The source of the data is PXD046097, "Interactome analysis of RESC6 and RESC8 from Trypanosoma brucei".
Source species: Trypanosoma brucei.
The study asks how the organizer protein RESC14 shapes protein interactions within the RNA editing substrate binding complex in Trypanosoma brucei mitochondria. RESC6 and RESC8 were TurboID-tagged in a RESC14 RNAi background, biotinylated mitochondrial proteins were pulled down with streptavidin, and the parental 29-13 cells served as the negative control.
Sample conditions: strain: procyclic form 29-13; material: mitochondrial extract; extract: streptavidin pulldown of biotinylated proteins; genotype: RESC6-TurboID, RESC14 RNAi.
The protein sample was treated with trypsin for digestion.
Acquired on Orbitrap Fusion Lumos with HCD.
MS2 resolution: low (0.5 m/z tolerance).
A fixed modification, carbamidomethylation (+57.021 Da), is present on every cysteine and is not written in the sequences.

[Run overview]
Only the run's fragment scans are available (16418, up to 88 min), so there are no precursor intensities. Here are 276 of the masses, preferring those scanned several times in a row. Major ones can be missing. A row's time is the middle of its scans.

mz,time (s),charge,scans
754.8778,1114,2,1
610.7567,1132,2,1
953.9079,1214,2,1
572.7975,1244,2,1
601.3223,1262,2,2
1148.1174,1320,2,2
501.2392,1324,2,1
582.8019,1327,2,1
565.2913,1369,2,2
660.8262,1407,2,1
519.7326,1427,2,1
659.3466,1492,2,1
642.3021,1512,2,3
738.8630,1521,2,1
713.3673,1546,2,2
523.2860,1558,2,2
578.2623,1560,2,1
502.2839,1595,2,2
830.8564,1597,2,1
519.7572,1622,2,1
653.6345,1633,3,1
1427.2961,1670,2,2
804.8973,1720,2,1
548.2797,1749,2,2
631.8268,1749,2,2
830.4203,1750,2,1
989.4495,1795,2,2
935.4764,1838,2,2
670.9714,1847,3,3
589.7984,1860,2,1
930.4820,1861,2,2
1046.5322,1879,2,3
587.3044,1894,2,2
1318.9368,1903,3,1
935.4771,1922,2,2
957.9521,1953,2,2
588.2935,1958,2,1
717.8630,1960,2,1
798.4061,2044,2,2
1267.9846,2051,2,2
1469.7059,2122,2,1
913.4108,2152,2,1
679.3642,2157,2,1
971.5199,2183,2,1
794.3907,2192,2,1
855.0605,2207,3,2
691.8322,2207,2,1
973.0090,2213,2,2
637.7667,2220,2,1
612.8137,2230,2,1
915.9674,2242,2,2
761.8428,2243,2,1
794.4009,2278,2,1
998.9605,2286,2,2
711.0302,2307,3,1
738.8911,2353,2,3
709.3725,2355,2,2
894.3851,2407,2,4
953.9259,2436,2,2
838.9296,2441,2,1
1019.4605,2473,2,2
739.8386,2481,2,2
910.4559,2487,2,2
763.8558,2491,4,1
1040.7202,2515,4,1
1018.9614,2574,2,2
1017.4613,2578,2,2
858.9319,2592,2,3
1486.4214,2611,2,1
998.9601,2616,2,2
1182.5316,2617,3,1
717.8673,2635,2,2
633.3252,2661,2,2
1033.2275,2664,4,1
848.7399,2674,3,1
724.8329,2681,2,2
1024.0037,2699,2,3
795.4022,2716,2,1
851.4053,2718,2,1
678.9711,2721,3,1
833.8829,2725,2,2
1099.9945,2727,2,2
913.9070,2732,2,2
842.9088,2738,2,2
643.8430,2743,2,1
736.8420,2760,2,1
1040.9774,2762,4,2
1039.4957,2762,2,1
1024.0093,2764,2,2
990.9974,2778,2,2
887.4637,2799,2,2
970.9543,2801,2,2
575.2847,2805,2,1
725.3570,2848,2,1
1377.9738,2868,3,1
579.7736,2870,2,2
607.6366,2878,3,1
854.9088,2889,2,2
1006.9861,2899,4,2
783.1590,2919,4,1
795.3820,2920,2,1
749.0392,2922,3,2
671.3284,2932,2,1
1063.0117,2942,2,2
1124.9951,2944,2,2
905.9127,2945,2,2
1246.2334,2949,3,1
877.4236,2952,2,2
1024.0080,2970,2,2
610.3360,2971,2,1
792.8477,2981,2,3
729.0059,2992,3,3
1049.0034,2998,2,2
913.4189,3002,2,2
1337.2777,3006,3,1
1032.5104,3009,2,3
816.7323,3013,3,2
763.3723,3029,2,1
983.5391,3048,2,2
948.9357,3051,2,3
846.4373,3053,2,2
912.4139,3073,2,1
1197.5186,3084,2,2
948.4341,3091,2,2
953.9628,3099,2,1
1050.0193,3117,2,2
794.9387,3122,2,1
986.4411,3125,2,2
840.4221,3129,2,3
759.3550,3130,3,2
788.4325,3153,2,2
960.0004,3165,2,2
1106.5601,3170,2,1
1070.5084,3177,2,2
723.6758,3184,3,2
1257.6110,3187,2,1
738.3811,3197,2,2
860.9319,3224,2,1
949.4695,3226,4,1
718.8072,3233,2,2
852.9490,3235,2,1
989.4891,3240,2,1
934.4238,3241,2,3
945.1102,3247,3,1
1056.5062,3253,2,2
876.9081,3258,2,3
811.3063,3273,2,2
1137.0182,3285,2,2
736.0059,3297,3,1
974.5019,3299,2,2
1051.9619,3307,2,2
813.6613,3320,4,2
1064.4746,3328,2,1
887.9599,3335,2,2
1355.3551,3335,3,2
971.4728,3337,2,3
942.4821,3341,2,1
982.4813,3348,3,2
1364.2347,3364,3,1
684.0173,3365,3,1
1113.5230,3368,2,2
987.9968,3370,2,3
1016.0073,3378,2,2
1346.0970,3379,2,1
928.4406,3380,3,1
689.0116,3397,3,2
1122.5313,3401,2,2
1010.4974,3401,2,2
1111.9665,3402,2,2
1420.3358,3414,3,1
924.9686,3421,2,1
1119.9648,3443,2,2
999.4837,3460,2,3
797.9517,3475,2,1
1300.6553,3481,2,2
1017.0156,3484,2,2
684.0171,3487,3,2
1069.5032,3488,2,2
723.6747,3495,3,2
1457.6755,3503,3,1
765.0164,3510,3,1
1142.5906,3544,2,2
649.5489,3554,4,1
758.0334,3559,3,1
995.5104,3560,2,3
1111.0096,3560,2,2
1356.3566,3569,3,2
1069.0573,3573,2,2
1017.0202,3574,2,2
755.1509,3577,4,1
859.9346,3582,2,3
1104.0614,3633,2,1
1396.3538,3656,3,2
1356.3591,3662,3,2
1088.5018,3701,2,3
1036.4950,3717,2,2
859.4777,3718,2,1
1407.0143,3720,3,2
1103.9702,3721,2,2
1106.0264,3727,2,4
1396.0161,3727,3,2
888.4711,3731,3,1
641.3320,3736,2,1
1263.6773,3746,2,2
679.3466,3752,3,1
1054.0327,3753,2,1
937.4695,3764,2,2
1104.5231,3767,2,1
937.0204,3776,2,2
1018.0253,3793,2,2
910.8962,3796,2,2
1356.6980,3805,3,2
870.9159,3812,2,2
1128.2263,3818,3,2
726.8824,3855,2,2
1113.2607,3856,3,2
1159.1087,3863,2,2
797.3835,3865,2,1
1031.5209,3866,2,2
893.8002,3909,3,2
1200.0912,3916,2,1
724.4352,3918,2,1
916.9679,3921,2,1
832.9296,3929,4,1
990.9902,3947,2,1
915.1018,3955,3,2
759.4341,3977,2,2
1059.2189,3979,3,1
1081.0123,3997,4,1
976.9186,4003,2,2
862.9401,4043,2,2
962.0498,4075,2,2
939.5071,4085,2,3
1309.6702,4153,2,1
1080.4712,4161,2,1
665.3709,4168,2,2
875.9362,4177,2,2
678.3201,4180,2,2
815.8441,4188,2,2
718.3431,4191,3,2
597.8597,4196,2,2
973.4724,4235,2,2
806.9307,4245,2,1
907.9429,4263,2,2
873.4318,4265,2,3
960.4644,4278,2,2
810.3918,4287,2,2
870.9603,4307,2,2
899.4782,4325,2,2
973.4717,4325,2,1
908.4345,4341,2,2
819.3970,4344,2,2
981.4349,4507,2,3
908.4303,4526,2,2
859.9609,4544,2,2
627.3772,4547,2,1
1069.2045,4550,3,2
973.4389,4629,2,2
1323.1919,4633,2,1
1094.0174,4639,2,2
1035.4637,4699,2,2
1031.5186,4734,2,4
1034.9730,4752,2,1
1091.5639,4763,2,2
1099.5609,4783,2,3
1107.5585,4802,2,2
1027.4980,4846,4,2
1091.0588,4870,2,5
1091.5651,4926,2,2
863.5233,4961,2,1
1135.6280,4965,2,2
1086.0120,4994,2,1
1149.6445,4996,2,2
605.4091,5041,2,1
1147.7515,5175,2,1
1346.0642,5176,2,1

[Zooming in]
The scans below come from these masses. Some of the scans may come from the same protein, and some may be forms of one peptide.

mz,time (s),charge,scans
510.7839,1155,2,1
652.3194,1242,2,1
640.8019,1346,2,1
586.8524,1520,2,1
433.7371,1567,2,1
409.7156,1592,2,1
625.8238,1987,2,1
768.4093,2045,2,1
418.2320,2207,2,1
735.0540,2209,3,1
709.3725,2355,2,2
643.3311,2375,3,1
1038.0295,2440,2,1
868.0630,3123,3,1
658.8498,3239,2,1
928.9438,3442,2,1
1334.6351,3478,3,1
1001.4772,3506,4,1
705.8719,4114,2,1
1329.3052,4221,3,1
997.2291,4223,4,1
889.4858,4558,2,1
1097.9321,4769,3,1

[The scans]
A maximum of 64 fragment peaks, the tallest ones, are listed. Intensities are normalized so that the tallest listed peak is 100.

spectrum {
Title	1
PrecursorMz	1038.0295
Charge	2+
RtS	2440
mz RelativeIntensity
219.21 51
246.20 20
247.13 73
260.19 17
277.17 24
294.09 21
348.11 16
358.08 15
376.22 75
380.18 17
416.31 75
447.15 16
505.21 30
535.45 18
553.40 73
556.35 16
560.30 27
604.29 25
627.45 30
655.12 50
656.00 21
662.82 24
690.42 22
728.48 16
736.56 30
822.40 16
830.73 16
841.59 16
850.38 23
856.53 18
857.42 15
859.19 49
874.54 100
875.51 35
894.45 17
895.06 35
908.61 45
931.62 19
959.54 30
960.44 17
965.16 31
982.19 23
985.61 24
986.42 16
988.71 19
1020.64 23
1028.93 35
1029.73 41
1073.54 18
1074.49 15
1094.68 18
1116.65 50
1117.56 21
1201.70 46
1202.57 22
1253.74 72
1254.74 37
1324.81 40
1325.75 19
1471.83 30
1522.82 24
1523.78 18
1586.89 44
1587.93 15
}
Explained peaks: [(260.19, "y(2) +IK"), (416.31, "y(4) +GV"), (553.40, "y(5) +H"), (690.42, "y(6) +H"), (874.54, "y(8) +PS"), (1116.65, "y(10) +NQ"), (1253.74, "y(11) +H"), (627.45, "y(11)++"), (1324.81, "y(12) +A"), (662.82, "y(12)++"), (1471.83, "y(13) +F"), (736.56, "y(13)++"), (1586.89, "y(14) +D"), (988.71, "y(17)++ +FEI"), (247.13, "b(2) +VF"), (376.22, "b(3) +E"), (604.29, "b(5) +ID"), (822.40, "b(7) +FA"), (959.54, "b(8) +H"), (1073.54, "b(9) +N"), (1201.70, "b(10) +Q"), (1522.82, "b(13) +PSH"), (859.19, "b(15)++ +HG"), (908.61, "b(16)++ +V"), (965.16, "b(17)++ +I"), (535.45, "y(5)-H2O"), (856.53, "y(8)-H2O"), (985.61, "y(9)-NH3"), (841.59, "y(15)-H2O++"), (219.21, "a(2)"), (348.11, "a(3)"), (931.62, "a(8)"), (1028.93, "precursor-H2O++"), (875.51, "y(8) isotope"), (960.44, "b(8) isotope"), (986.42, "y(9)-NH3 isotope"), (1074.49, "b(9) isotope"), (1117.56, "y(10) isotope"), (1202.57, "b(10) isotope"), (1254.74, "y(11) isotope"), (1325.75, "y(12) isotope"), (1523.78, "b(13) isotope"), (1587.93, "y(14) isotope")]
Putative peptide: VFEIDFAHNQPSHHGVIK [high]
Source protein: Acetyl-CoA carboxylase, putative (Tb08.10K10.720, Q57YR7)

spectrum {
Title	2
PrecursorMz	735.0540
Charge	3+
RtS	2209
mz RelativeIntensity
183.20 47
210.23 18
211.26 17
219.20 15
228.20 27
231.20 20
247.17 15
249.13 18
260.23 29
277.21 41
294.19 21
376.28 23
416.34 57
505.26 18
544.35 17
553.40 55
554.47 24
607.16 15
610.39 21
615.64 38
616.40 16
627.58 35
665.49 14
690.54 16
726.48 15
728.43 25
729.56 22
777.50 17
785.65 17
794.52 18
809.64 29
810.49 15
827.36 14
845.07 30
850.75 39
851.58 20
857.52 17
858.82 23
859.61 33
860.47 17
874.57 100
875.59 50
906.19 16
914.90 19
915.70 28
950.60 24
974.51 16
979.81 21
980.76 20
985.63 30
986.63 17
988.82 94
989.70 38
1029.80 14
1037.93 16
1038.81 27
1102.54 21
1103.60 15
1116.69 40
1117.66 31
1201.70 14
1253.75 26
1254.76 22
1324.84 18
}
Compared with scan 1, this peptide measures about 128.10 Da heavier. Recurring here: scan 1's y(5), y(6), y(8), y(10), y(11), y(11)++, y(12) and y(17)++. Shifted by that mass: that scan's b(7) to 950.60 (b(8) here), b(9) to 1201.70 (b(10) here).
Explained peaks: [(260.23, "y(2) +IK"), (416.34, "y(4) +GV"), (553.40, "y(5) +H"), (277.21, "y(5)++"), (690.54, "y(6) +H"), (777.50, "y(7) +S"), (874.57, "y(8) +P"), (1116.69, "y(10) +NQ"), (1253.75, "y(11) +H"), (627.58, "y(11)++"), (1324.84, "y(12) +A"), (850.75, "y(15)++ +IDF"), (988.82, "y(17)++ +FE"), (228.20, "b(2) +KV"), (950.60, "b(8)"), (544.35, "b(9)++ +H"), (1201.70, "b(10) +N"), (665.49, "b(11)++ +Q"), (857.52, "y(8)-NH3"), (906.19, "y(16)-H2O++"), (210.23, "b(2)-H2O"), (554.47, "y(5) isotope"), (875.59, "y(8) isotope"), (1117.66, "y(10) isotope"), (1254.76, "y(11) isotope")]
Putative peptide: KVFEIDFAHNQPSHHGVIK [high]
Source protein: Acetyl-CoA carboxylase, putative (Tb08.10K10.720, Q57YR7)

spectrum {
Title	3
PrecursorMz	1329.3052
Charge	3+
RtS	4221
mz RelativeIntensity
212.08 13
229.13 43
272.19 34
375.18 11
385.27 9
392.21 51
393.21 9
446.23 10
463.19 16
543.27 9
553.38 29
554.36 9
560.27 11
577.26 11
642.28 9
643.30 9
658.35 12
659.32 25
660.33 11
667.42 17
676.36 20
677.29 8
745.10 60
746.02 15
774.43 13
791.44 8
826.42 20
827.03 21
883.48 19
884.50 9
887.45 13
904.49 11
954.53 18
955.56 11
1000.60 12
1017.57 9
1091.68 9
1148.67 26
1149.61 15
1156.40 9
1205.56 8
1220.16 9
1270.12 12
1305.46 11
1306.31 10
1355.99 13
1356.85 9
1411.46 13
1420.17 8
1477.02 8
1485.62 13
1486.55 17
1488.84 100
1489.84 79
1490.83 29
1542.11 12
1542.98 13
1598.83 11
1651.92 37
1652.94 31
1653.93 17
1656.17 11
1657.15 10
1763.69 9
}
Explained peaks: [(272.19, "y(2) +PR"), (385.27, "y(3) +L"), (553.38, "y(5) +PA"), (667.42, "y(6) +N"), (883.48, "y(8) +SE"), (954.53, "y(9) +A"), (1091.68, "y(10) +H"), (1488.84, "y(14)"), (745.10, "y(14)++"), (1651.92, "y(15) +Y"), (826.42, "y(15)++"), (1156.40, "y(21)++"), (1220.16, "y(22)++ +Q"), (1305.46, "y(24)++ +AV"), (1355.99, "y(25)++ +T"), (1485.62, "y(27)++ +MQ"), (1542.11, "y(28)++ +I"), (1656.17, "y(30)++ +DI"), (229.13, "b(2) +NN"), (392.21, "b(3) +Y"), (463.19, "b(4) +A"), (577.26, "b(5) +N"), (676.36, "b(6) +V"), (791.44, "b(7) +D"), (904.49, "b(8) +I"), (1017.57, "b(9) +I"), (212.08, "b(2)-NH3"), (375.18, "b(3)-NH3"), (446.23, "b(4)-NH3"), (560.27, "b(5)-NH3"), (658.35, "b(6)-H2O"), (659.32, "b(6)-NH3"), (887.45, "b(8)-NH3"), (1000.60, "b(9)-NH3"), (774.43, "b(7)-NH3 or b(14)++"), (1148.67, "y(11) or b(10)"), (393.21, "b(3) isotope"), (554.36, "y(5) isotope"), (660.33, "b(6)-NH3 isotope"), (677.29, "b(6) isotope"), (884.50, "y(8) isotope"), (955.56, "y(9) isotope"), (1489.84, "y(14) isotope"), (1652.94, "y(15) isotope")]
Putative peptide: NNYANVDIIMQTAVQNSCNAIYPGWGHASENPALPR [high]
Source protein: Acetyl-CoA carboxylase, putative (Tb08.10K10.720, Q57YR7)

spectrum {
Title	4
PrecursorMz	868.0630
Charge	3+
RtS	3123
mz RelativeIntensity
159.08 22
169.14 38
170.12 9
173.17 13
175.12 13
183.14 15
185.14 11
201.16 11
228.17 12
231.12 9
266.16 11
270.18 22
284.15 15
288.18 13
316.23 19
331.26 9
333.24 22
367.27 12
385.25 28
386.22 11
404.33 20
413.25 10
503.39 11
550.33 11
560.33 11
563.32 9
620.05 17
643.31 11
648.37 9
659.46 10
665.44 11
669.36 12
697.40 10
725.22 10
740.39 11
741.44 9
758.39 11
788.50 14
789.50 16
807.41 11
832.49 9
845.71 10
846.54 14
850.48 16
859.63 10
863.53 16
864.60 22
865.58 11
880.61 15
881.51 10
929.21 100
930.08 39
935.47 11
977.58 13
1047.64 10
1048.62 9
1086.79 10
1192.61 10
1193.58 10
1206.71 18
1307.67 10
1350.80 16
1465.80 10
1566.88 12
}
Explained peaks: [(175.12, "y(1) +R"), (563.32, "y(4) +QME"), (807.41, "y(6) +ED"), (404.33, "y(6)++"), (935.47, "y(7) +K"), (1192.61, "y(10) +AAD"), (1307.67, "y(11) +D"), (880.61, "y(15)++"), (929.21, "y(16)++ +P"), (1086.79, "y(18)++ +PW(diox)"), (201.16, "b(2) +EA"), (648.37, "b(11)++"), (183.14, "b(2)-H2O"), (284.15, "b(3)-H2O"), (413.25, "b(4)-H2O"), (173.17, "a(2)")]
Putative peptide: EATEPW(diox)PPELLDAADKEDQMER [very low]
Source protein: Acetyl-CoA carboxylase, putative (Tb08.10K10.720, Q57YR7), if the peptide is right

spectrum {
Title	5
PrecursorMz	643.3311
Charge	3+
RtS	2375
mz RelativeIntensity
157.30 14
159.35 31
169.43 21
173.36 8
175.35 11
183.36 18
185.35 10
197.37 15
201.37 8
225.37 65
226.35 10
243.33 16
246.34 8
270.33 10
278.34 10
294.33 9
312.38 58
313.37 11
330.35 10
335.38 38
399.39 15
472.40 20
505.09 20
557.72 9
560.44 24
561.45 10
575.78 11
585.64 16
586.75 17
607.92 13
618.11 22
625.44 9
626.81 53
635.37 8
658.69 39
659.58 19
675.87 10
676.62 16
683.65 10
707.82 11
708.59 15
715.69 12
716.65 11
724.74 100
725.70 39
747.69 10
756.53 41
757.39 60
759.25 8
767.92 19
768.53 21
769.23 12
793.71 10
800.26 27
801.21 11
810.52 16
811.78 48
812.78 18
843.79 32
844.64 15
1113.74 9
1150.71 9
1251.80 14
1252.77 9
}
Explained peaks: [(278.34, "y(2) +MK"), (335.38, "y(3) +G"), (472.40, "y(4) +H"), (585.64, "y(5) +L"), (810.52, "y(7) +PQ"), (1113.74, "y(9) +M(ox)R"), (557.72, "y(9)++"), (607.92, "y(10)++ +T"), (658.69, "y(11)++ +T"), (756.53, "y(13)++ +PV"), (505.09, "y(13)+++"), (800.26, "y(14)++ +S"), (843.79, "y(15)++ +S"), (243.33, "b(2) +(ac)-SL"), (330.35, "b(3) +S"), (225.37, "b(2)-H2O"), (312.38, "b(3)-H2O"), (399.39, "b(4)-H2O or b(8)-H2O++")]
Putative peptide: (ac)-SLSSPVTTM(ox)RPQLHGMK [high]
Source protein: Acetyl-CoA carboxylase, putative (Tb08.10K10.720, Q57YR7)

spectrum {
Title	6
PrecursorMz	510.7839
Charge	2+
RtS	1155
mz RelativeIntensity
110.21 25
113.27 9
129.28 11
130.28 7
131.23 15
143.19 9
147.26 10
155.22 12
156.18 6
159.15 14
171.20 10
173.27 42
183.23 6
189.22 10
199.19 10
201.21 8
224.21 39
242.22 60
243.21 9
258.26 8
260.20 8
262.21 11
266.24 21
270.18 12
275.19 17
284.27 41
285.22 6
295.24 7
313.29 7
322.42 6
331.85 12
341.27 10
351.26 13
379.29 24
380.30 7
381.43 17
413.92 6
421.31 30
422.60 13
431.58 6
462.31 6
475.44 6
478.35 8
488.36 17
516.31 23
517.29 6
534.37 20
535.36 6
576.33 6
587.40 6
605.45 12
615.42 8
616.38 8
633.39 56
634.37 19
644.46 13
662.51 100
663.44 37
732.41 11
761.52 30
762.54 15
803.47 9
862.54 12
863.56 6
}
Explained peaks: [(147.26, "y(1) +K"), (284.27, "y(2) +H"), (421.31, "y(3) +H"), (534.37, "y(4) +L"), (605.45, "y(5) +A"), (662.51, "y(6) +G"), (331.85, "y(6)++"), (761.52, "y(7) +V"), (381.43, "y(7)++"), (862.54, "y(8) +T"), (475.44, "y(9)++ +S"), (159.15, "b(2) +AS"), (260.20, "b(3) +T"), (266.24, "y(2)-H2O"), (516.31, "y(4)-H2O"), (587.40, "y(5)-H2O"), (242.22, "b(3)-H2O"), (341.27, "b(4)-H2O"), (131.23, "a(2)"), (110.21, "immonium H"), (535.36, "y(4) isotope"), (663.44, "y(6) isotope"), (762.54, "y(7) isotope"), (863.56, "y(8) isotope")]
Putative peptide: ASTVGALHHK [high]
Source protein: Acetyl-CoA carboxylase, putative (Tb08.10K10.720, Q57YR7)

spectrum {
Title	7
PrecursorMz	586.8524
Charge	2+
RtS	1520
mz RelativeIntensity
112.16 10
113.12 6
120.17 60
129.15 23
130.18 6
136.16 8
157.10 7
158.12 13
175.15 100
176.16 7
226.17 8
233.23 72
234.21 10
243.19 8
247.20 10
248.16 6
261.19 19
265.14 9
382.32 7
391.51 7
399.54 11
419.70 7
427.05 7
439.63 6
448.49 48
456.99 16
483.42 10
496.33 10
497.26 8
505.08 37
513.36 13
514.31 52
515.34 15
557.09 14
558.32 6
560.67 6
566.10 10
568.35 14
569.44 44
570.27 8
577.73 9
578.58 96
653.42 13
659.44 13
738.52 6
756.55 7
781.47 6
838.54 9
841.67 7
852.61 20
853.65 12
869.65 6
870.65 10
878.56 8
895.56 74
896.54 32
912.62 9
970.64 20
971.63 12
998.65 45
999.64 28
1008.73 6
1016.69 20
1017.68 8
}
Explained peaks: [(175.15, "y(1) +R"), (514.31, "y(4) +PIE"), (912.62, "y(8)"), (456.99, "y(8)++"), (513.36, "y(9)++ +L"), (261.19, "b(2) +FL"), (659.44, "b(6)"), (756.55, "b(7) +P"), (869.65, "b(8) +I"), (998.65, "b(9) +E"), (157.10, "y(1)-H2O"), (158.12, "y(1)-NH3"), (496.33, "y(4)-H2O"), (653.42, "y(5)-NH3"), (781.47, "y(6)-NH3"), (838.54, "y(7)-NH3"), (895.56, "y(8)-NH3"), (1008.73, "y(9)-NH3"), (243.19, "b(2)-H2O"), (738.52, "b(7)-H2O"), (852.61, "b(8)-NH3"), (233.23, "a(2)"), (970.64, "a(9)"), (577.73, "precursor-H2O++"), (515.34, "y(4) isotope"), (853.65, "b(8)-NH3 isotope"), (896.54, "y(8)-NH3 isotope"), (999.64, "b(9) isotope")]
Putative peptide: FLGGKRPIER [high]
Source protein: Acetyl-CoA carboxylase, putative (Tb08.10K10.720, Q57YR7)

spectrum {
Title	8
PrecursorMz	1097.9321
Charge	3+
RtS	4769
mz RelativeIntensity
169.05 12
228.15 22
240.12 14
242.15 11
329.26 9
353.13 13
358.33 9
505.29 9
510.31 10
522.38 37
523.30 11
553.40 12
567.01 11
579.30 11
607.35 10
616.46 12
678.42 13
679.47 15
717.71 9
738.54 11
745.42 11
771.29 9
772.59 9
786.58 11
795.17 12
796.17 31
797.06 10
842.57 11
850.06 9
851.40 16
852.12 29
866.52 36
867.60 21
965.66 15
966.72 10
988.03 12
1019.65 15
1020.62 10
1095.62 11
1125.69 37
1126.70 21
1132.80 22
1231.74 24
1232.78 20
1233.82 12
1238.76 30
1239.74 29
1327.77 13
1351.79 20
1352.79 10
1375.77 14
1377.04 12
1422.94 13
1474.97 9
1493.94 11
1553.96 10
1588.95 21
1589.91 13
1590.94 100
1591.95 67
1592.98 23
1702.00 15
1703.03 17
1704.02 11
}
Explained peaks: [(522.38, "y(4)"), (678.42, "y(6) +GV"), (866.52, "y(8) +GM"), (965.66, "y(9) +V"), (1125.69, "y(10) +C"), (1238.76, "y(11) +L"), (1351.79, "y(12) +L"), (1422.94, "y(13) +A"), (1493.94, "y(14) +A"), (1590.94, "y(15) +P"), (796.17, "y(15)++"), (988.03, "y(19)++"), (242.15, "b(2) +IQ"), (607.35, "b(5) +VEH"), (1019.65, "b(9)"), (510.31, "b(9)++"), (1132.80, "b(10) +L"), (567.01, "b(10)++"), (1231.74, "b(11) +V"), (616.46, "b(11)++"), (1375.77, "b(13) +SG"), (1474.97, "b(14) +V"), (1588.95, "b(15) +N"), (795.17, "b(15)++"), (1702.00, "b(16) +L"), (851.40, "b(16)++"), (842.57, "b(16)-H2O++"), (1377.04, "b(27)-H2O++"), (523.30, "y(4) isotope"), (867.60, "y(8) isotope"), (966.72, "y(9) isotope"), (1020.62, "b(9) isotope"), (1126.70, "y(10) isotope"), (1232.78, "b(11) isotope"), (1239.74, "y(11) isotope"), (1352.79, "y(12) isotope"), (1591.95, "y(15) isotope"), (1703.03, "b(16) isotope")]
Putative peptide: IQVEHPVSELVSGVNLPAALLCVGMGVPLHR [high]
Source protein: Acetyl-CoA carboxylase, putative (Tb08.10K10.720, Q57YR7)

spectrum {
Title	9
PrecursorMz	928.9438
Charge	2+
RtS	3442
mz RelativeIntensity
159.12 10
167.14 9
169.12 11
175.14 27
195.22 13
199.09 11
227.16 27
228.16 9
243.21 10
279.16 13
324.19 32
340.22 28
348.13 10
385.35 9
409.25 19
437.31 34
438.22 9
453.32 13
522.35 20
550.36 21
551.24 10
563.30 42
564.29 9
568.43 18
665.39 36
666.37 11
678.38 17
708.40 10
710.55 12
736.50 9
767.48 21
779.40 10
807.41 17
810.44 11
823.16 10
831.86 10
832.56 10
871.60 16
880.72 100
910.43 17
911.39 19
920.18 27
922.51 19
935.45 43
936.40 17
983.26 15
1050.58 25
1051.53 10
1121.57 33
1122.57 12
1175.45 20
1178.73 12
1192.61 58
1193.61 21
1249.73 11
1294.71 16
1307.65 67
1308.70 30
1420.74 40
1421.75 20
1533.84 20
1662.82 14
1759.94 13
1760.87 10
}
Explained peaks: [(175.14, "y(1) +R"), (563.30, "y(4) +QME"), (678.38, "y(5) +D"), (807.41, "y(6) +E"), (935.45, "y(7) +K"), (1121.57, "y(9) +AD"), (1192.61, "y(10) +A"), (1307.65, "y(11) +D"), (1420.74, "y(12) +L"), (1533.84, "y(13) +L"), (767.48, "y(13)++"), (1662.82, "y(14) +E"), (831.86, "y(14)++"), (1759.94, "y(15) +P"), (880.72, "y(15)++"), (195.22, "b(2) +PP"), (324.19, "b(3) +E"), (437.31, "b(4) +L"), (550.36, "b(5) +L"), (665.39, "b(6) +D"), (736.50, "b(7) +A"), (922.51, "b(9) +AD"), (1294.71, "b(12) +KED"), (871.60, "y(15)-H2O++"), (167.14, "a(2)"), (409.25, "a(4)"), (522.35, "a(5)"), (708.40, "a(7)"), (1050.58, "b(10) or y(8)"), (920.18, "precursor-H2O++"), (438.22, "b(4) isotope"), (564.29, "y(4) isotope"), (666.37, "b(6) isotope"), (936.40, "y(7) isotope"), (1122.57, "y(9) isotope"), (1193.61, "y(10) isotope"), (1308.70, "y(11) isotope"), (1421.75, "y(12) isotope"), (1760.87, "y(15) isotope")]
Putative peptide: PPELLDAADKEDQMER [high]
Source protein: Acetyl-CoA carboxylase, putative (Tb08.10K10.720, Q57YR7)

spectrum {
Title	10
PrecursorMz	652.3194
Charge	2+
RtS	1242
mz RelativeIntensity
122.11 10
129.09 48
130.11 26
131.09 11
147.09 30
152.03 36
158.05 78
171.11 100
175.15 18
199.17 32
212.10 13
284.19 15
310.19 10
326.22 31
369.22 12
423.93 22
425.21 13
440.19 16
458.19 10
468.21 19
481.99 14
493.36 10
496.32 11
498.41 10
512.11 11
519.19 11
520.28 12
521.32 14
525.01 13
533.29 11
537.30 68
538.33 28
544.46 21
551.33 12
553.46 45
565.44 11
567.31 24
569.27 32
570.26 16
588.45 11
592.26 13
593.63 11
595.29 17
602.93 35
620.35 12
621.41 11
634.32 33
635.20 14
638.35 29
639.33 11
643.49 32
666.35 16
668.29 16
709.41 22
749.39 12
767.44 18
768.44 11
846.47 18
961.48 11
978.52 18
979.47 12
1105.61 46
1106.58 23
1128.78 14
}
Explained peaks: [(147.09, "y(1) +K"), (310.19, "y(2) +Y"), (537.30, "y(4) +P(ox)N"), (638.35, "y(5) +T"), (709.41, "y(6) +A"), (846.47, "y(7) +H"), (423.93, "y(7)++"), (961.48, "y(8) +D"), (525.01, "y(9)++ +S"), (1105.61, "y(10) +G"), (553.46, "y(10)++"), (602.93, "y(11)++ +V"), (199.17, "b(2) +VV"), (458.19, "b(5) +GSD"), (595.29, "b(6) +H"), (666.35, "b(7) +A"), (767.44, "b(8) +T"), (129.09, "y(1)-H2O"), (519.19, "y(4)-H2O"), (520.28, "y(4)-NH3"), (620.35, "y(5)-H2O"), (440.19, "b(5)-H2O"), (749.39, "b(8)-H2O"), (171.11, "a(2)"), (567.31, "a(6)"), (643.49, "precursor-H2O++"), (538.33, "y(4) isotope"), (639.33, "y(5) isotope"), (768.44, "b(8) isotope"), (1106.58, "y(10) isotope")]
Putative peptide: VVGSDHATP(ox)NYK [low]
Source protein: Acetyl-CoA carboxylase, putative (Tb08.10K10.720, Q57YR7), if the peptide is right

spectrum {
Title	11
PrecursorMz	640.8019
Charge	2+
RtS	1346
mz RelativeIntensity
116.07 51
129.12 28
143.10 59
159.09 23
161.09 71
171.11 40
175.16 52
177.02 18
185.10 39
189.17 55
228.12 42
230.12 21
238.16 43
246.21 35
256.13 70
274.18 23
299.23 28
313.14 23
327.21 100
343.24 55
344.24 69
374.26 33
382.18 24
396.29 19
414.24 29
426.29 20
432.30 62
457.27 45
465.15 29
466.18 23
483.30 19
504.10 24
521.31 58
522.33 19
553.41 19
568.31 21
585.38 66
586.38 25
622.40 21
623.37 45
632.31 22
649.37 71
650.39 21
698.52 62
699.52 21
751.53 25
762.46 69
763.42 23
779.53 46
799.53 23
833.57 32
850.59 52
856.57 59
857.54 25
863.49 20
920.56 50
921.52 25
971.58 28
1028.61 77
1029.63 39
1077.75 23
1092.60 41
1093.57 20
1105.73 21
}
Explained peaks: [(175.16, "y(1) +R"), (374.26, "y(3) +QA"), (521.31, "y(4) +M(ox)"), (649.37, "y(5) +Q"), (762.46, "y(6) +L"), (863.49, "y(7) +T"), (432.30, "y(7)++"), (920.56, "y(8) +G"), (1092.60, "y(10) +GD"), (189.17, "b(2) +ST"), (171.11, "b(2)-H2O"), (343.24, "b(4)-H2O"), (161.09, "a(2)"), (228.12, "b(3)-H2O or y(2)-H2O"), (246.21, "y(2) or b(3)"), (522.33, "y(4) isotope"), (650.39, "y(5) isotope"), (763.42, "y(6) isotope"), (921.52, "y(8) isotope"), (1093.57, "y(10) isotope")]
Putative peptide: STGDGTLQM(ox)QAR [high]
Source protein: Acetyl-CoA carboxylase, putative (Tb08.10K10.720, Q57YR7)

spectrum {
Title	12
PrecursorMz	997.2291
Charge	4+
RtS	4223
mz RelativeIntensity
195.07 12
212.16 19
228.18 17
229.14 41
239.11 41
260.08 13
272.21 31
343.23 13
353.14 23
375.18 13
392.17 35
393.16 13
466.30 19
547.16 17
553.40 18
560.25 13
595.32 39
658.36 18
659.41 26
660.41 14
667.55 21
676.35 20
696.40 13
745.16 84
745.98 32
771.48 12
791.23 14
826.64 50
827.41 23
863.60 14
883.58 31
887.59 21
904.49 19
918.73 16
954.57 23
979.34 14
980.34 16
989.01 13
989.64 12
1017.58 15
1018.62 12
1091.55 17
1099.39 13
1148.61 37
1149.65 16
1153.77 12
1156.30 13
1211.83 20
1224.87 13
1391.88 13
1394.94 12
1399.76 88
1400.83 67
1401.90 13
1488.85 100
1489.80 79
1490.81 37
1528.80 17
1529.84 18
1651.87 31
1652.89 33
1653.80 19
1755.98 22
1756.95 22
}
Same neutral mass as scan 3, in a different charge state and at about the same time. The peaks in common include that scan's y(8), y(9), y(10), y(14), y(14)++, y(15), y(15)++ and y(21)++.
Explained peaks: [(272.21, "y(2) +PR"), (553.40, "y(5) +PAL"), (667.55, "y(6) +N"), (883.58, "y(8) +SE"), (954.57, "y(9) +A"), (1091.55, "y(10) +H"), (1391.88, "y(13) +GWG"), (696.40, "y(13)++"), (1488.85, "y(14) +P"), (745.16, "y(14)++"), (1651.87, "y(15) +Y"), (826.64, "y(15)++"), (918.73, "y(17)++ +AI"), (1099.39, "y(20)++ +SCN"), (1156.30, "y(21)++ +N"), (771.48, "y(21)+++"), (229.14, "b(2) +NN"), (392.17, "b(3) +Y"), (676.35, "b(6) +ANV"), (904.49, "b(8) +DI"), (1017.58, "b(9) +I"), (212.16, "b(2)-NH3"), (375.18, "b(3)-NH3"), (560.25, "b(5)-NH3"), (658.36, "b(6)-H2O"), (1529.84, "b(14)-H2O"), (1148.61, "y(11) or b(10)"), (393.16, "b(3) isotope"), (1018.62, "b(9) isotope"), (1489.80, "y(14) isotope"), (1652.89, "y(15) isotope")]
Putative peptide: NNYANVDIIMQTAVQNSCNAIYPGWGHASENPALPR [high]
Source protein: Acetyl-CoA carboxylase, putative (Tb08.10K10.720, Q57YR7)

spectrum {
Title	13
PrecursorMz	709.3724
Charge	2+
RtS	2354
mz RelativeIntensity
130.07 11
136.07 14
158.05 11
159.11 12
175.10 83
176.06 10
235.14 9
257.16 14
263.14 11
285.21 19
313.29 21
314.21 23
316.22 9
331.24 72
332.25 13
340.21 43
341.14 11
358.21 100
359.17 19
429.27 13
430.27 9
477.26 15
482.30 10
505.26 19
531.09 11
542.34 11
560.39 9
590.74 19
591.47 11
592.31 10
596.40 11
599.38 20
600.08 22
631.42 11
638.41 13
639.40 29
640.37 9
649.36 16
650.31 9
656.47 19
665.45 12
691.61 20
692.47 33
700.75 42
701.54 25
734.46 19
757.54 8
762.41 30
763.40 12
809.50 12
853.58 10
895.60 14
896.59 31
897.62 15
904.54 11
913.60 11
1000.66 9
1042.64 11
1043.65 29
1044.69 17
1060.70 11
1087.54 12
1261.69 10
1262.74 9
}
Explained peaks: [(175.10, "y(1) +R"), (331.24, "y(2) +R"), (656.47, "y(5) +PLD"), (913.60, "y(8) +SGI"), (1060.70, "y(9) +F"), (531.09, "y(9)++"), (599.38, "y(10)++ +H"), (358.21, "b(3) +GYH"), (505.26, "b(4) +F"), (592.31, "b(5) +S"), (649.36, "b(6) +G"), (762.41, "b(7) +I"), (1087.54, "b(10) +PLD"), (313.29, "y(2)-H2O"), (314.21, "y(2)-NH3"), (429.27, "y(3)-NH3"), (542.34, "y(4)-NH3"), (638.41, "y(5)-H2O"), (639.40, "y(5)-NH3"), (809.50, "y(7)-NH3"), (895.60, "y(8)-H2O"), (896.59, "y(8)-NH3"), (1042.64, "y(9)-H2O"), (1043.65, "y(9)-NH3"), (340.21, "b(3)-H2O"), (477.26, "a(4)"), (734.46, "a(7)"), (700.75, "precursor-H2O++"), (136.07, "immonium Y"), (359.17, "b(3) isotope"), (640.37, "y(5)-NH3 isotope"), (650.31, "b(6) isotope"), (763.40, "b(7) isotope"), (897.62, "y(8)-NH3 isotope"), (1044.69, "y(9)-NH3 isotope")]
Putative peptide: GYHFSGIPLDRR [high]
Source protein: Acetyl-CoA carboxylase, putative (Tb08.10K10.720, Q57YR7)

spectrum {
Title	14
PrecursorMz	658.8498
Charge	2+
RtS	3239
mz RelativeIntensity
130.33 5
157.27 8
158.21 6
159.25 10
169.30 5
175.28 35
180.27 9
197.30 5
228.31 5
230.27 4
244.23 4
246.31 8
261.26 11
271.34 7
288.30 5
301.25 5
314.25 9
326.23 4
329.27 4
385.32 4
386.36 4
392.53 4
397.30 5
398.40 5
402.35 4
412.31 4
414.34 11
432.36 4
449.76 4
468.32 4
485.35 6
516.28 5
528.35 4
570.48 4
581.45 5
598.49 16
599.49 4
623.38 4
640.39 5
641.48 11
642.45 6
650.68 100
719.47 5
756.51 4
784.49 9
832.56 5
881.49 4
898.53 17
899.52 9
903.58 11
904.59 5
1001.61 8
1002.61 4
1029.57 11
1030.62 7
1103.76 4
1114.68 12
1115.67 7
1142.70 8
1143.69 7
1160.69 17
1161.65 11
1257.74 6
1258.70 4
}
Explained peaks: [(175.28, "y(1) +R"), (288.30, "y(2) +L"), (719.47, "y(5) +WNM"), (832.56, "y(6) +L"), (903.58, "y(7) +A"), (1103.76, "y(9) +AE"), (1160.69, "y(10) +G"), (414.34, "b(4)"), (485.35, "b(5) +A"), (598.49, "b(6) +L"), (784.49, "b(7) +W"), (898.53, "b(8) +N"), (1029.57, "b(9) +M"), (1142.70, "b(10) +L"), (157.27, "y(1)-H2O"), (271.34, "y(2)-NH3"), (402.35, "y(3)-NH3"), (516.28, "y(4)-NH3"), (197.30, "b(2)-NH3"), (397.30, "b(4)-NH3"), (468.32, "b(5)-NH3"), (581.45, "b(6)-NH3"), (881.49, "b(8)-NH3"), (386.36, "a(4)"), (570.48, "a(6)"), (756.51, "a(7)"), (1001.61, "a(9)"), (1114.68, "a(10)"), (159.25, "immonium W"), (599.49, "b(6) isotope"), (899.52, "b(8) isotope"), (904.59, "y(7) isotope"), (1030.62, "b(9) isotope"), (1161.65, "y(10) isotope")]
Putative peptide: RGAEALWNMLR [high]
Source protein: Acetyl-CoA carboxylase, putative (Tb08.10K10.720, Q57YR7)

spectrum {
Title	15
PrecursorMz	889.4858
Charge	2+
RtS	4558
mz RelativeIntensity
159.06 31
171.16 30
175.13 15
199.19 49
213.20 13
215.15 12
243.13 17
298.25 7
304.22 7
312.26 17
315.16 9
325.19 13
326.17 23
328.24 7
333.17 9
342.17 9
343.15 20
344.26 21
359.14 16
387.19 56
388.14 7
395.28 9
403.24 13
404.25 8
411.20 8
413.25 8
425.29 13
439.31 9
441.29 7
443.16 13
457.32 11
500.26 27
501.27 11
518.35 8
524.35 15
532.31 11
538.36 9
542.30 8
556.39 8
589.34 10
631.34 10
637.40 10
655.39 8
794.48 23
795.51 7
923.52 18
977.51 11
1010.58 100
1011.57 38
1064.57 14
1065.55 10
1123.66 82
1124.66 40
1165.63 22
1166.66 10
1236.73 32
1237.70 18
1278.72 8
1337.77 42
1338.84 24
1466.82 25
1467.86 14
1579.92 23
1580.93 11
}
Explained peaks: [(175.13, "y(1) +R"), (304.22, "y(2) +E"), (403.24, "y(3) +V"), (532.31, "y(4) +E"), (631.34, "y(5) +V"), (794.48, "y(6) +Y"), (923.52, "y(7) +E"), (1010.58, "y(8) +S"), (1123.66, "y(9) +I"), (1236.73, "y(10) +L"), (1337.77, "y(11) +T"), (1466.82, "y(12) +E"), (1579.92, "y(13) +L"), (199.19, "b(2) +VV"), (312.26, "b(3) +L"), (441.29, "b(4) +E"), (542.30, "b(5) +T"), (655.39, "b(6) +L"), (524.35, "b(5)-H2O"), (637.40, "b(6)-H2O"), (171.16, "a(2)"), (413.25, "a(4)"), (795.51, "y(6) isotope"), (1011.57, "y(8) isotope"), (1124.66, "y(9) isotope"), (1237.70, "y(10) isotope"), (1338.84, "y(11) isotope"), (1467.86, "y(12) isotope"), (1580.93, "y(13) isotope")]
Putative peptide: VVLETLISEYVEVER [high]
Source protein: Acetyl-CoA carboxylase, putative (Tb08.10K10.720, Q57YR7)

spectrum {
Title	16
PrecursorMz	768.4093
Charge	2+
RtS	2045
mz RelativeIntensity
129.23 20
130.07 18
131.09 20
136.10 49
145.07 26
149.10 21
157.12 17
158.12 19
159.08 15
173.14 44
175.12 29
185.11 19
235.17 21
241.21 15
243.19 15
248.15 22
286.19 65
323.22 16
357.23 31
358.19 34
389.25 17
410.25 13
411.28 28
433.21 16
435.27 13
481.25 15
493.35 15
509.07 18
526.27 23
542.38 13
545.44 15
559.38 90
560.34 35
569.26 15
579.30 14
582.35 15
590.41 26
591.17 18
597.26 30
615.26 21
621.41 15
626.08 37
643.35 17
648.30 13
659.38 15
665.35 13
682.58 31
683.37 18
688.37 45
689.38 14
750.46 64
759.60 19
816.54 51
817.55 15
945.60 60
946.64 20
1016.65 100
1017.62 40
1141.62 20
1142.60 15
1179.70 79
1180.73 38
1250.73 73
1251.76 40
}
Explained peaks: [(175.12, "y(1) +R"), (559.38, "y(5)"), (688.37, "y(6) +E"), (816.54, "y(7) +K"), (945.60, "y(8) +E"), (1016.65, "y(9) +A"), (509.07, "y(9)++"), (1179.70, "y(10) +Y"), (590.41, "y(10)++"), (1250.73, "y(11) +A"), (626.08, "y(11)++"), (682.58, "y(12)++ +I"), (173.14, "b(2) +TA"), (286.19, "b(3) +I"), (357.23, "b(4) +A"), (157.12, "y(1)-H2O"), (158.12, "y(1)-NH3"), (542.38, "y(5)-NH3"), (145.07, "a(2)"), (759.60, "precursor-H2O++"), (136.10, "immonium Y"), (560.34, "y(5) isotope"), (689.38, "y(6) isotope"), (817.55, "y(7) isotope"), (946.64, "y(8) isotope"), (1017.62, "y(9) isotope"), (1180.73, "y(10) isotope"), (1251.76, "y(11) isotope")]
Putative peptide: TAIAYAEKEPSSLR [high]
Source protein: Acetyl-CoA carboxylase, putative (Tb08.10K10.720, Q57YR7)

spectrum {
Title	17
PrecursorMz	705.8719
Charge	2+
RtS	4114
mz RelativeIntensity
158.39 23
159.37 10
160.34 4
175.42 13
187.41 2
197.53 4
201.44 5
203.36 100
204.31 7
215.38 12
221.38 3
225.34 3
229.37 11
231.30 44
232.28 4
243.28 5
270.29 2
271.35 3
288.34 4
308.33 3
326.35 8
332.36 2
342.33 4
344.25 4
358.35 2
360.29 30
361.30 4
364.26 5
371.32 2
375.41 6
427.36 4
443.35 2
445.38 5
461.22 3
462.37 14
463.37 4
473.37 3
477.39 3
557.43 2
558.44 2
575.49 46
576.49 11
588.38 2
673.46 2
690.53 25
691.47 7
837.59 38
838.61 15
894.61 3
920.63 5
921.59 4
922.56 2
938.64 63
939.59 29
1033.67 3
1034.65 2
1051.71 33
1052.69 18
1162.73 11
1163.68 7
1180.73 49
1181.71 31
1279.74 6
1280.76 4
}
Explained peaks: [(175.42, "y(1) +R"), (288.34, "y(2) +L"), (375.41, "y(3) +S"), (462.37, "y(4) +S"), (575.49, "y(5) +L"), (690.53, "y(6) +D"), (837.59, "y(7) +F"), (938.64, "y(8) +T"), (1051.71, "y(9) +L"), (1180.73, "y(10) +E"), (1279.74, "y(11) +V"), (231.30, "b(2) +MV"), (360.29, "b(3) +E"), (473.37, "b(4) +L"), (270.29, "y(2)-H2O"), (271.35, "y(2)-NH3"), (358.35, "y(3)-NH3"), (558.44, "y(5)-NH3"), (673.46, "y(6)-NH3"), (920.63, "y(8)-H2O"), (1033.67, "y(9)-H2O"), (1162.73, "y(10)-H2O"), (342.33, "b(3)-H2O"), (203.36, "a(2)"), (332.36, "a(3)"), (361.30, "b(3) isotope"), (463.37, "y(4) isotope"), (576.49, "y(5) isotope"), (691.47, "y(6) isotope"), (838.61, "y(7) isotope"), (939.59, "y(8) isotope"), (1052.69, "y(9) isotope"), (1181.71, "y(10) isotope"), (1280.76, "y(11) isotope")]
Putative peptide: MVELTFDLSSLR [high]
Source protein: Acetyl-CoA carboxylase, putative (Tb08.10K10.720, Q57YR7)

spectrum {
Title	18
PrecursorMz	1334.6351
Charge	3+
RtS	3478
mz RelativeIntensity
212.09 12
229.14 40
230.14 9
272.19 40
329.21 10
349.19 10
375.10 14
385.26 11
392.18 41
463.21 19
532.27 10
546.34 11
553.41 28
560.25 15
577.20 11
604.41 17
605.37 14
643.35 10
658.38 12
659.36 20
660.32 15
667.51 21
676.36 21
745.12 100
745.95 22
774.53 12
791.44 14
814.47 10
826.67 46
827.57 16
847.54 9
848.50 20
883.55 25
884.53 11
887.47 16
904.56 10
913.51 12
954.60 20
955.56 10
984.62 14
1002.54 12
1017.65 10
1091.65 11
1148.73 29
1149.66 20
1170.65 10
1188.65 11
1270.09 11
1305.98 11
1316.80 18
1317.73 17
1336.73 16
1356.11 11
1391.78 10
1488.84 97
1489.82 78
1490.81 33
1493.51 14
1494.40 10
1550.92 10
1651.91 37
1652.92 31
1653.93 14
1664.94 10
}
Against scan 3, the neutral mass is about 15.99 Da heavier. Shared peaks include scan 3's y(8), y(9), y(10), y(14), y(14)++, y(15), y(15)++ and y(25)++. Shifted by that mass, divided by the ion's charge: scan 3's y(27)++ to 1493.51.
Explained peaks: [(272.19, "y(2) +PR"), (385.26, "y(3) +L"), (553.41, "y(5) +PA"), (667.51, "y(6) +N"), (883.55, "y(8) +SE"), (954.60, "y(9) +A"), (1091.65, "y(10) +H"), (546.34, "y(10)++"), (1148.73, "y(11) +G"), (1391.78, "y(13) +GW"), (1488.84, "y(14) +P"), (745.12, "y(14)++"), (1651.91, "y(15) +Y"), (826.67, "y(15)++"), (1270.09, "y(23)++"), (1356.11, "y(25)++ +TA"), (1493.51, "y(27)++ +M(ox)Q"), (229.14, "b(2) +NN"), (392.18, "b(3) +Y"), (463.21, "b(4) +A"), (577.20, "b(5) +N"), (676.36, "b(6) +V"), (791.44, "b(7) +D"), (904.56, "b(8) +I"), (1017.65, "b(9) +I"), (1316.80, "y(12)-H2O"), (212.09, "b(2)-NH3"), (375.10, "b(3)-NH3"), (560.25, "b(5)-NH3"), (658.38, "b(6)-H2O"), (659.36, "b(6)-NH3"), (887.47, "b(8)-NH3"), (884.53, "y(8) isotope"), (955.56, "y(9) isotope"), (1149.66, "y(11) isotope"), (1489.82, "y(14) isotope"), (1652.92, "y(15) isotope")]
Putative peptide: NNYANVDIIM(ox)QTAVQNSCNAIYPGWGHASENPALPR [high]
Source protein: Acetyl-CoA carboxylase, putative (Tb08.10K10.720, Q57YR7)

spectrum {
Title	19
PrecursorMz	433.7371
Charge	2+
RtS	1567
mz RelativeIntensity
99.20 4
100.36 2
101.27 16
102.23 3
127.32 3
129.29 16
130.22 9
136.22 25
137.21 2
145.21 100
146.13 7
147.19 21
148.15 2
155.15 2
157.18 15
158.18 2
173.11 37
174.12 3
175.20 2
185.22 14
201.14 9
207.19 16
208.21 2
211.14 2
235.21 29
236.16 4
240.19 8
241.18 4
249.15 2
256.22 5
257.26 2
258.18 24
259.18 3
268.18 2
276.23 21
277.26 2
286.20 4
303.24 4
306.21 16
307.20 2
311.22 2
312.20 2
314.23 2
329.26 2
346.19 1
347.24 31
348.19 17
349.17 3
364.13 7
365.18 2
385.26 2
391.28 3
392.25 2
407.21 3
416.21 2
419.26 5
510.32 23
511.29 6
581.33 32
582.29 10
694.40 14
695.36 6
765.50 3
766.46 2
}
Against scan 16, this peptide measures about 669.34 Da lighter. The peaks in common include scan 16's b(2) and b(3). Shifted by that mass: that scan's y(7) to 147.19 (y(1) here), y(8) to 276.23 (y(2) here), y(9) to 347.24 (y(3) here), y(10) to 510.32 (y(4) here), y(11) to 581.33 (y(5) here).
Explained peaks: [(147.19, "y(1) +K"), (276.23, "y(2) +E"), (347.24, "y(3) +A"), (510.32, "y(4) +Y"), (581.33, "y(5) +A"), (694.40, "y(6) +I"), (765.50, "y(7) +A"), (173.11, "b(2) +TA"), (286.20, "b(3) +I"), (268.18, "b(3)-H2O"), (145.21, "a(2)"), (258.18, "a(3) or y(2)-H2O"), (136.22, "immonium Y"), (511.29, "y(4) isotope"), (582.29, "y(5) isotope"), (695.36, "y(6) isotope"), (766.46, "y(7) isotope")]
Putative peptide: TAIAYAEK [high]
Source protein: Acetyl-CoA carboxylase, putative (Tb08.10K10.720, Q57YR7)

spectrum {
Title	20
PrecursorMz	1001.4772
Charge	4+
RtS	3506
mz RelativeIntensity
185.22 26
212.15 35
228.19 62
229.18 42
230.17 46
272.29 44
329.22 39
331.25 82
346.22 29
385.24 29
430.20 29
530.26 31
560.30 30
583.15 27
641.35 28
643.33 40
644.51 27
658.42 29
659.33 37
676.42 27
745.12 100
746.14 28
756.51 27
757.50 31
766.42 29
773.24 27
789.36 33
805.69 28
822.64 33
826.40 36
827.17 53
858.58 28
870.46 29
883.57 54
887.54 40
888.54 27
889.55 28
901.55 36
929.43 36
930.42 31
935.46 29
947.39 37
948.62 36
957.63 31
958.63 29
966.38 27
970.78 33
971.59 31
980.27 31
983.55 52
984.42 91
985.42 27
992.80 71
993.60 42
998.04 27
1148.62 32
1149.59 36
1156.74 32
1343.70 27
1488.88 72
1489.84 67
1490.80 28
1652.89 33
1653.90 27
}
Explained peaks: [(272.29, "y(2) +PR"), (385.24, "y(3) +L"), (883.57, "y(8)"), (1148.62, "y(11) +GHA"), (1488.88, "y(14) +PGW"), (745.12, "y(14)++"), (870.46, "y(24)+++"), (676.42, "b(6)"), (583.15, "b(10)++"), (560.30, "b(5)-NH3"), (658.42, "b(6)-H2O"), (1489.84, "y(14) isotope")]
Putative peptide: NNYANVDIIM(ox)QTAVQNSCNAIYPGWGHASENPALPR via the M+1 peak [low]; alternatively NNYANVDIIM(ox)QTAVQN(deam)SCNAIYPGWGHASENPALPR [very low]; alternatively NNYANVDIIM(ox)QTAVQNSCN(deam)AIYPGWGHASENPALPR [very low]; alternatively NNYANVDIIM(ox)QTAVQNSCNAIYPGWGHASEN(deam)PALPR [very low]
Source protein: Acetyl-CoA carboxylase, putative (Tb08.10K10.720, Q57YR7), if the peptide is right

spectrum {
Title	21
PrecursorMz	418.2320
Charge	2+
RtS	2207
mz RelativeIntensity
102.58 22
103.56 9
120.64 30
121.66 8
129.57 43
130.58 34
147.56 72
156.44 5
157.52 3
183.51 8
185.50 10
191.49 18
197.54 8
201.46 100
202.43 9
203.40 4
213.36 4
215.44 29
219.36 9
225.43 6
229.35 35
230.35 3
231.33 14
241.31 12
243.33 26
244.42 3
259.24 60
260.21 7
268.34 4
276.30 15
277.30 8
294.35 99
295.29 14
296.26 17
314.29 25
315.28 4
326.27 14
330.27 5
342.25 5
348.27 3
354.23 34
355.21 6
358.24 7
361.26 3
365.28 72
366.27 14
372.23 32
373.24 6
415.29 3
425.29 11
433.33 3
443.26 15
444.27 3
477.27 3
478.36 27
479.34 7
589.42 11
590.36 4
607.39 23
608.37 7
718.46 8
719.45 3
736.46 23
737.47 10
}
Explained peaks: [(294.35, "y(2) +FK"), (365.28, "y(3) +A"), (478.36, "y(4) +I"), (607.39, "y(5) +E"), (736.46, "y(6) +E"), (229.35, "b(2) +VE"), (358.24, "b(3) +E"), (276.30, "y(2)-H2O"), (348.27, "y(3)-NH3"), (589.42, "y(5)-H2O"), (718.46, "y(6)-H2O"), (330.27, "a(3)"), (443.26, "a(4)"), (366.27, "y(3) isotope"), (479.34, "y(4) isotope"), (608.37, "y(5) isotope"), (737.47, "y(6) isotope")]
Putative peptide: VEEIAFK [high]
Source protein: Acetyl-CoA carboxylase, putative (Tb08.10K10.720, Q57YR7)

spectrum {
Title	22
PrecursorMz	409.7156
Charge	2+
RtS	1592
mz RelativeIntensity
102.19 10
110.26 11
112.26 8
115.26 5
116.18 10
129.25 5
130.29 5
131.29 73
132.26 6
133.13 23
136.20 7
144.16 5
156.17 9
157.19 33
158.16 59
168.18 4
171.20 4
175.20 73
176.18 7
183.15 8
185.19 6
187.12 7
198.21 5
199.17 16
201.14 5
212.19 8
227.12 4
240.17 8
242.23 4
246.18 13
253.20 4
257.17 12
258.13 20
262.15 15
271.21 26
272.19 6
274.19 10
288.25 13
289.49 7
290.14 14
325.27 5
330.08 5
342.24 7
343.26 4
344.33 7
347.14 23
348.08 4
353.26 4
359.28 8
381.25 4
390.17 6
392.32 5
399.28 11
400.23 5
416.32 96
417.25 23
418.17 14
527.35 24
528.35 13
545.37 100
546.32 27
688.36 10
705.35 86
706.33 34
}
Explained peaks: [(175.20, "y(1) +R"), (288.25, "y(2) +L"), (359.28, "y(3) +A"), (416.32, "y(4) +G"), (545.37, "y(5) +E"), (705.35, "y(6) +C"), (353.26, "y(6)++"), (274.19, "b(2) +LC"), (157.19, "y(1)-H2O"), (158.16, "y(1)-NH3"), (271.21, "y(2)-NH3"), (342.24, "y(3)-NH3"), (399.28, "y(4)-NH3"), (527.35, "y(5)-H2O"), (688.36, "y(6)-NH3"), (246.18, "a(2)"), (417.25, "y(4) isotope"), (546.32, "y(5) isotope"), (706.33, "y(6) isotope")]
Putative peptide: LCEGALR [high]
Source protein: Acetyl-CoA carboxylase, putative (Tb08.10K10.720, Q57YR7)

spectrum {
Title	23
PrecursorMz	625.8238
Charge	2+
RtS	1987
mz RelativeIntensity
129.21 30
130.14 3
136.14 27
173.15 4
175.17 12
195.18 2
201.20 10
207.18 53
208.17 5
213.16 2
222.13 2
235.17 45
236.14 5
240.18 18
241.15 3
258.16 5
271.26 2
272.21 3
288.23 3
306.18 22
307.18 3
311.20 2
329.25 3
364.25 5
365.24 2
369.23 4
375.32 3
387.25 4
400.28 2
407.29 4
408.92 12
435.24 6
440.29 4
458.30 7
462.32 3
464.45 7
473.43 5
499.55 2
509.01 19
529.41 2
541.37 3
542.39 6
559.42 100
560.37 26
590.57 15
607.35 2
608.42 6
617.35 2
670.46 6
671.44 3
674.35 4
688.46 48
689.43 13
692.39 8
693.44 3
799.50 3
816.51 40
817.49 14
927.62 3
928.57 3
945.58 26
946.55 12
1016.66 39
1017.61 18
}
Compared with scan 16, the neutral mass is about 285.17 Da lighter. Shared peaks include that scan's y(1), y(5), y(6), y(7), y(8), y(9), y(9)++ and y(10)++.
Explained peaks: [(175.17, "y(1) +R"), (375.32, "y(3) +SL"), (462.32, "y(4) +S"), (559.42, "y(5) +P"), (688.46, "y(6) +E"), (816.51, "y(7) +K"), (408.92, "y(7)++"), (945.58, "y(8) +E"), (1016.66, "y(9) +A"), (509.01, "y(9)++"), (590.57, "y(10)++ +Y"), (235.17, "b(2) +AY"), (306.18, "b(3) +A"), (435.24, "b(4) +E"), (692.39, "b(6) +KE"), (541.37, "y(5)-H2O"), (542.39, "y(5)-NH3"), (670.46, "y(6)-H2O"), (799.50, "y(7)-NH3"), (927.62, "y(8)-H2O"), (674.35, "b(6)-H2O"), (207.18, "a(2)"), (407.29, "a(4)"), (136.14, "immonium Y"), (560.37, "y(5) isotope"), (689.43, "y(6) isotope"), (693.44, "b(6) isotope"), (817.49, "y(7) isotope"), (946.55, "y(8) isotope"), (1017.61, "y(9) isotope")]
Putative peptide: AYAEKEPSSLR [high]
Source protein: Acetyl-CoA carboxylase, putative (Tb08.10K10.720, Q57YR7)

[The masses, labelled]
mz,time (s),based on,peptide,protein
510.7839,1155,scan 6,ASTVGALHHK,Tb08.10K10.720
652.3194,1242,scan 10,VVGSDHATP(ox)NYK (uncertain),"Tb08.10K10.720, if the peptide is right"
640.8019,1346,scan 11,STGDGTLQM(ox)QAR,Tb08.10K10.720
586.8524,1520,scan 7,FLGGKRPIER,Tb08.10K10.720
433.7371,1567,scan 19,TAIAYAEK,Tb08.10K10.720
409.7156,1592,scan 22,LCEGALR,Tb08.10K10.720
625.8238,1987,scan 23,AYAEKEPSSLR,Tb08.10K10.720
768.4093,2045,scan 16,TAIAYAEKEPSSLR,Tb08.10K10.720
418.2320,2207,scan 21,VEEIAFK,Tb08.10K10.720
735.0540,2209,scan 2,KVFEIDFAHNQPSHHGVIK,Tb08.10K10.720
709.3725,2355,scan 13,GYHFSGIPLDRR,Tb08.10K10.720
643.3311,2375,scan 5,(ac)-SLSSPVTTM(ox)RPQLHGMK,Tb08.10K10.720
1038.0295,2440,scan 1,VFEIDFAHNQPSHHGVIK,Tb08.10K10.720
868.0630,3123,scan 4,EATEPW(diox)PPELLDAADKEDQMER (only a guess),"Tb08.10K10.720, if the peptide is right"
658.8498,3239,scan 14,RGAEALWNMLR,Tb08.10K10.720
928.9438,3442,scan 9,PPELLDAADKEDQMER,Tb08.10K10.720
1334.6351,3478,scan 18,NNYANVDIIM(ox)QTAVQNSCNAIYPGWGHASENPALPR,Tb08.10K10.720
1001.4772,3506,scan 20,NNYANVDIIM(ox)QTAVQNSCNAIYPGWGHASENPALPR via the M+1 peak (uncertain),"Tb08.10K10.720, if the peptide is right"
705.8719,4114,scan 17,MVELTFDLSSLR,Tb08.10K10.720
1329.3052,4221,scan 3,NNYANVDIIMQTAVQNSCNAIYPGWGHASENPALPR,Tb08.10K10.720
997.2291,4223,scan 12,NNYANVDIIMQTAVQNSCNAIYPGWGHASENPALPR,Tb08.10K10.720
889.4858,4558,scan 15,VVLETLISEYVEVER,Tb08.10K10.720
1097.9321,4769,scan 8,IQVEHPVSELVSGVNLPAALLCVGMGVPLHR,Tb08.10K10.720

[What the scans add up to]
- Scans 1, 2, 3, 5, 6, 7, 8, 9, 11, 12, 13, 14, 15, 16, 17, 18, 19, 21, 22 and 23: 18 peptides of Acetyl-CoA carboxylase, putative (Tb08.10K10.720, Q57YR7). These scans cover residues 2-18, 23-32, 97-132, 350-380, 433-439, 633-646, 704-713, 748-763, 772-794, 838-852, 875-893, 921-932, 1104-1110 and 1259-1270 of its 2181 residues. Scans 4, 10 and 20 may belong here too.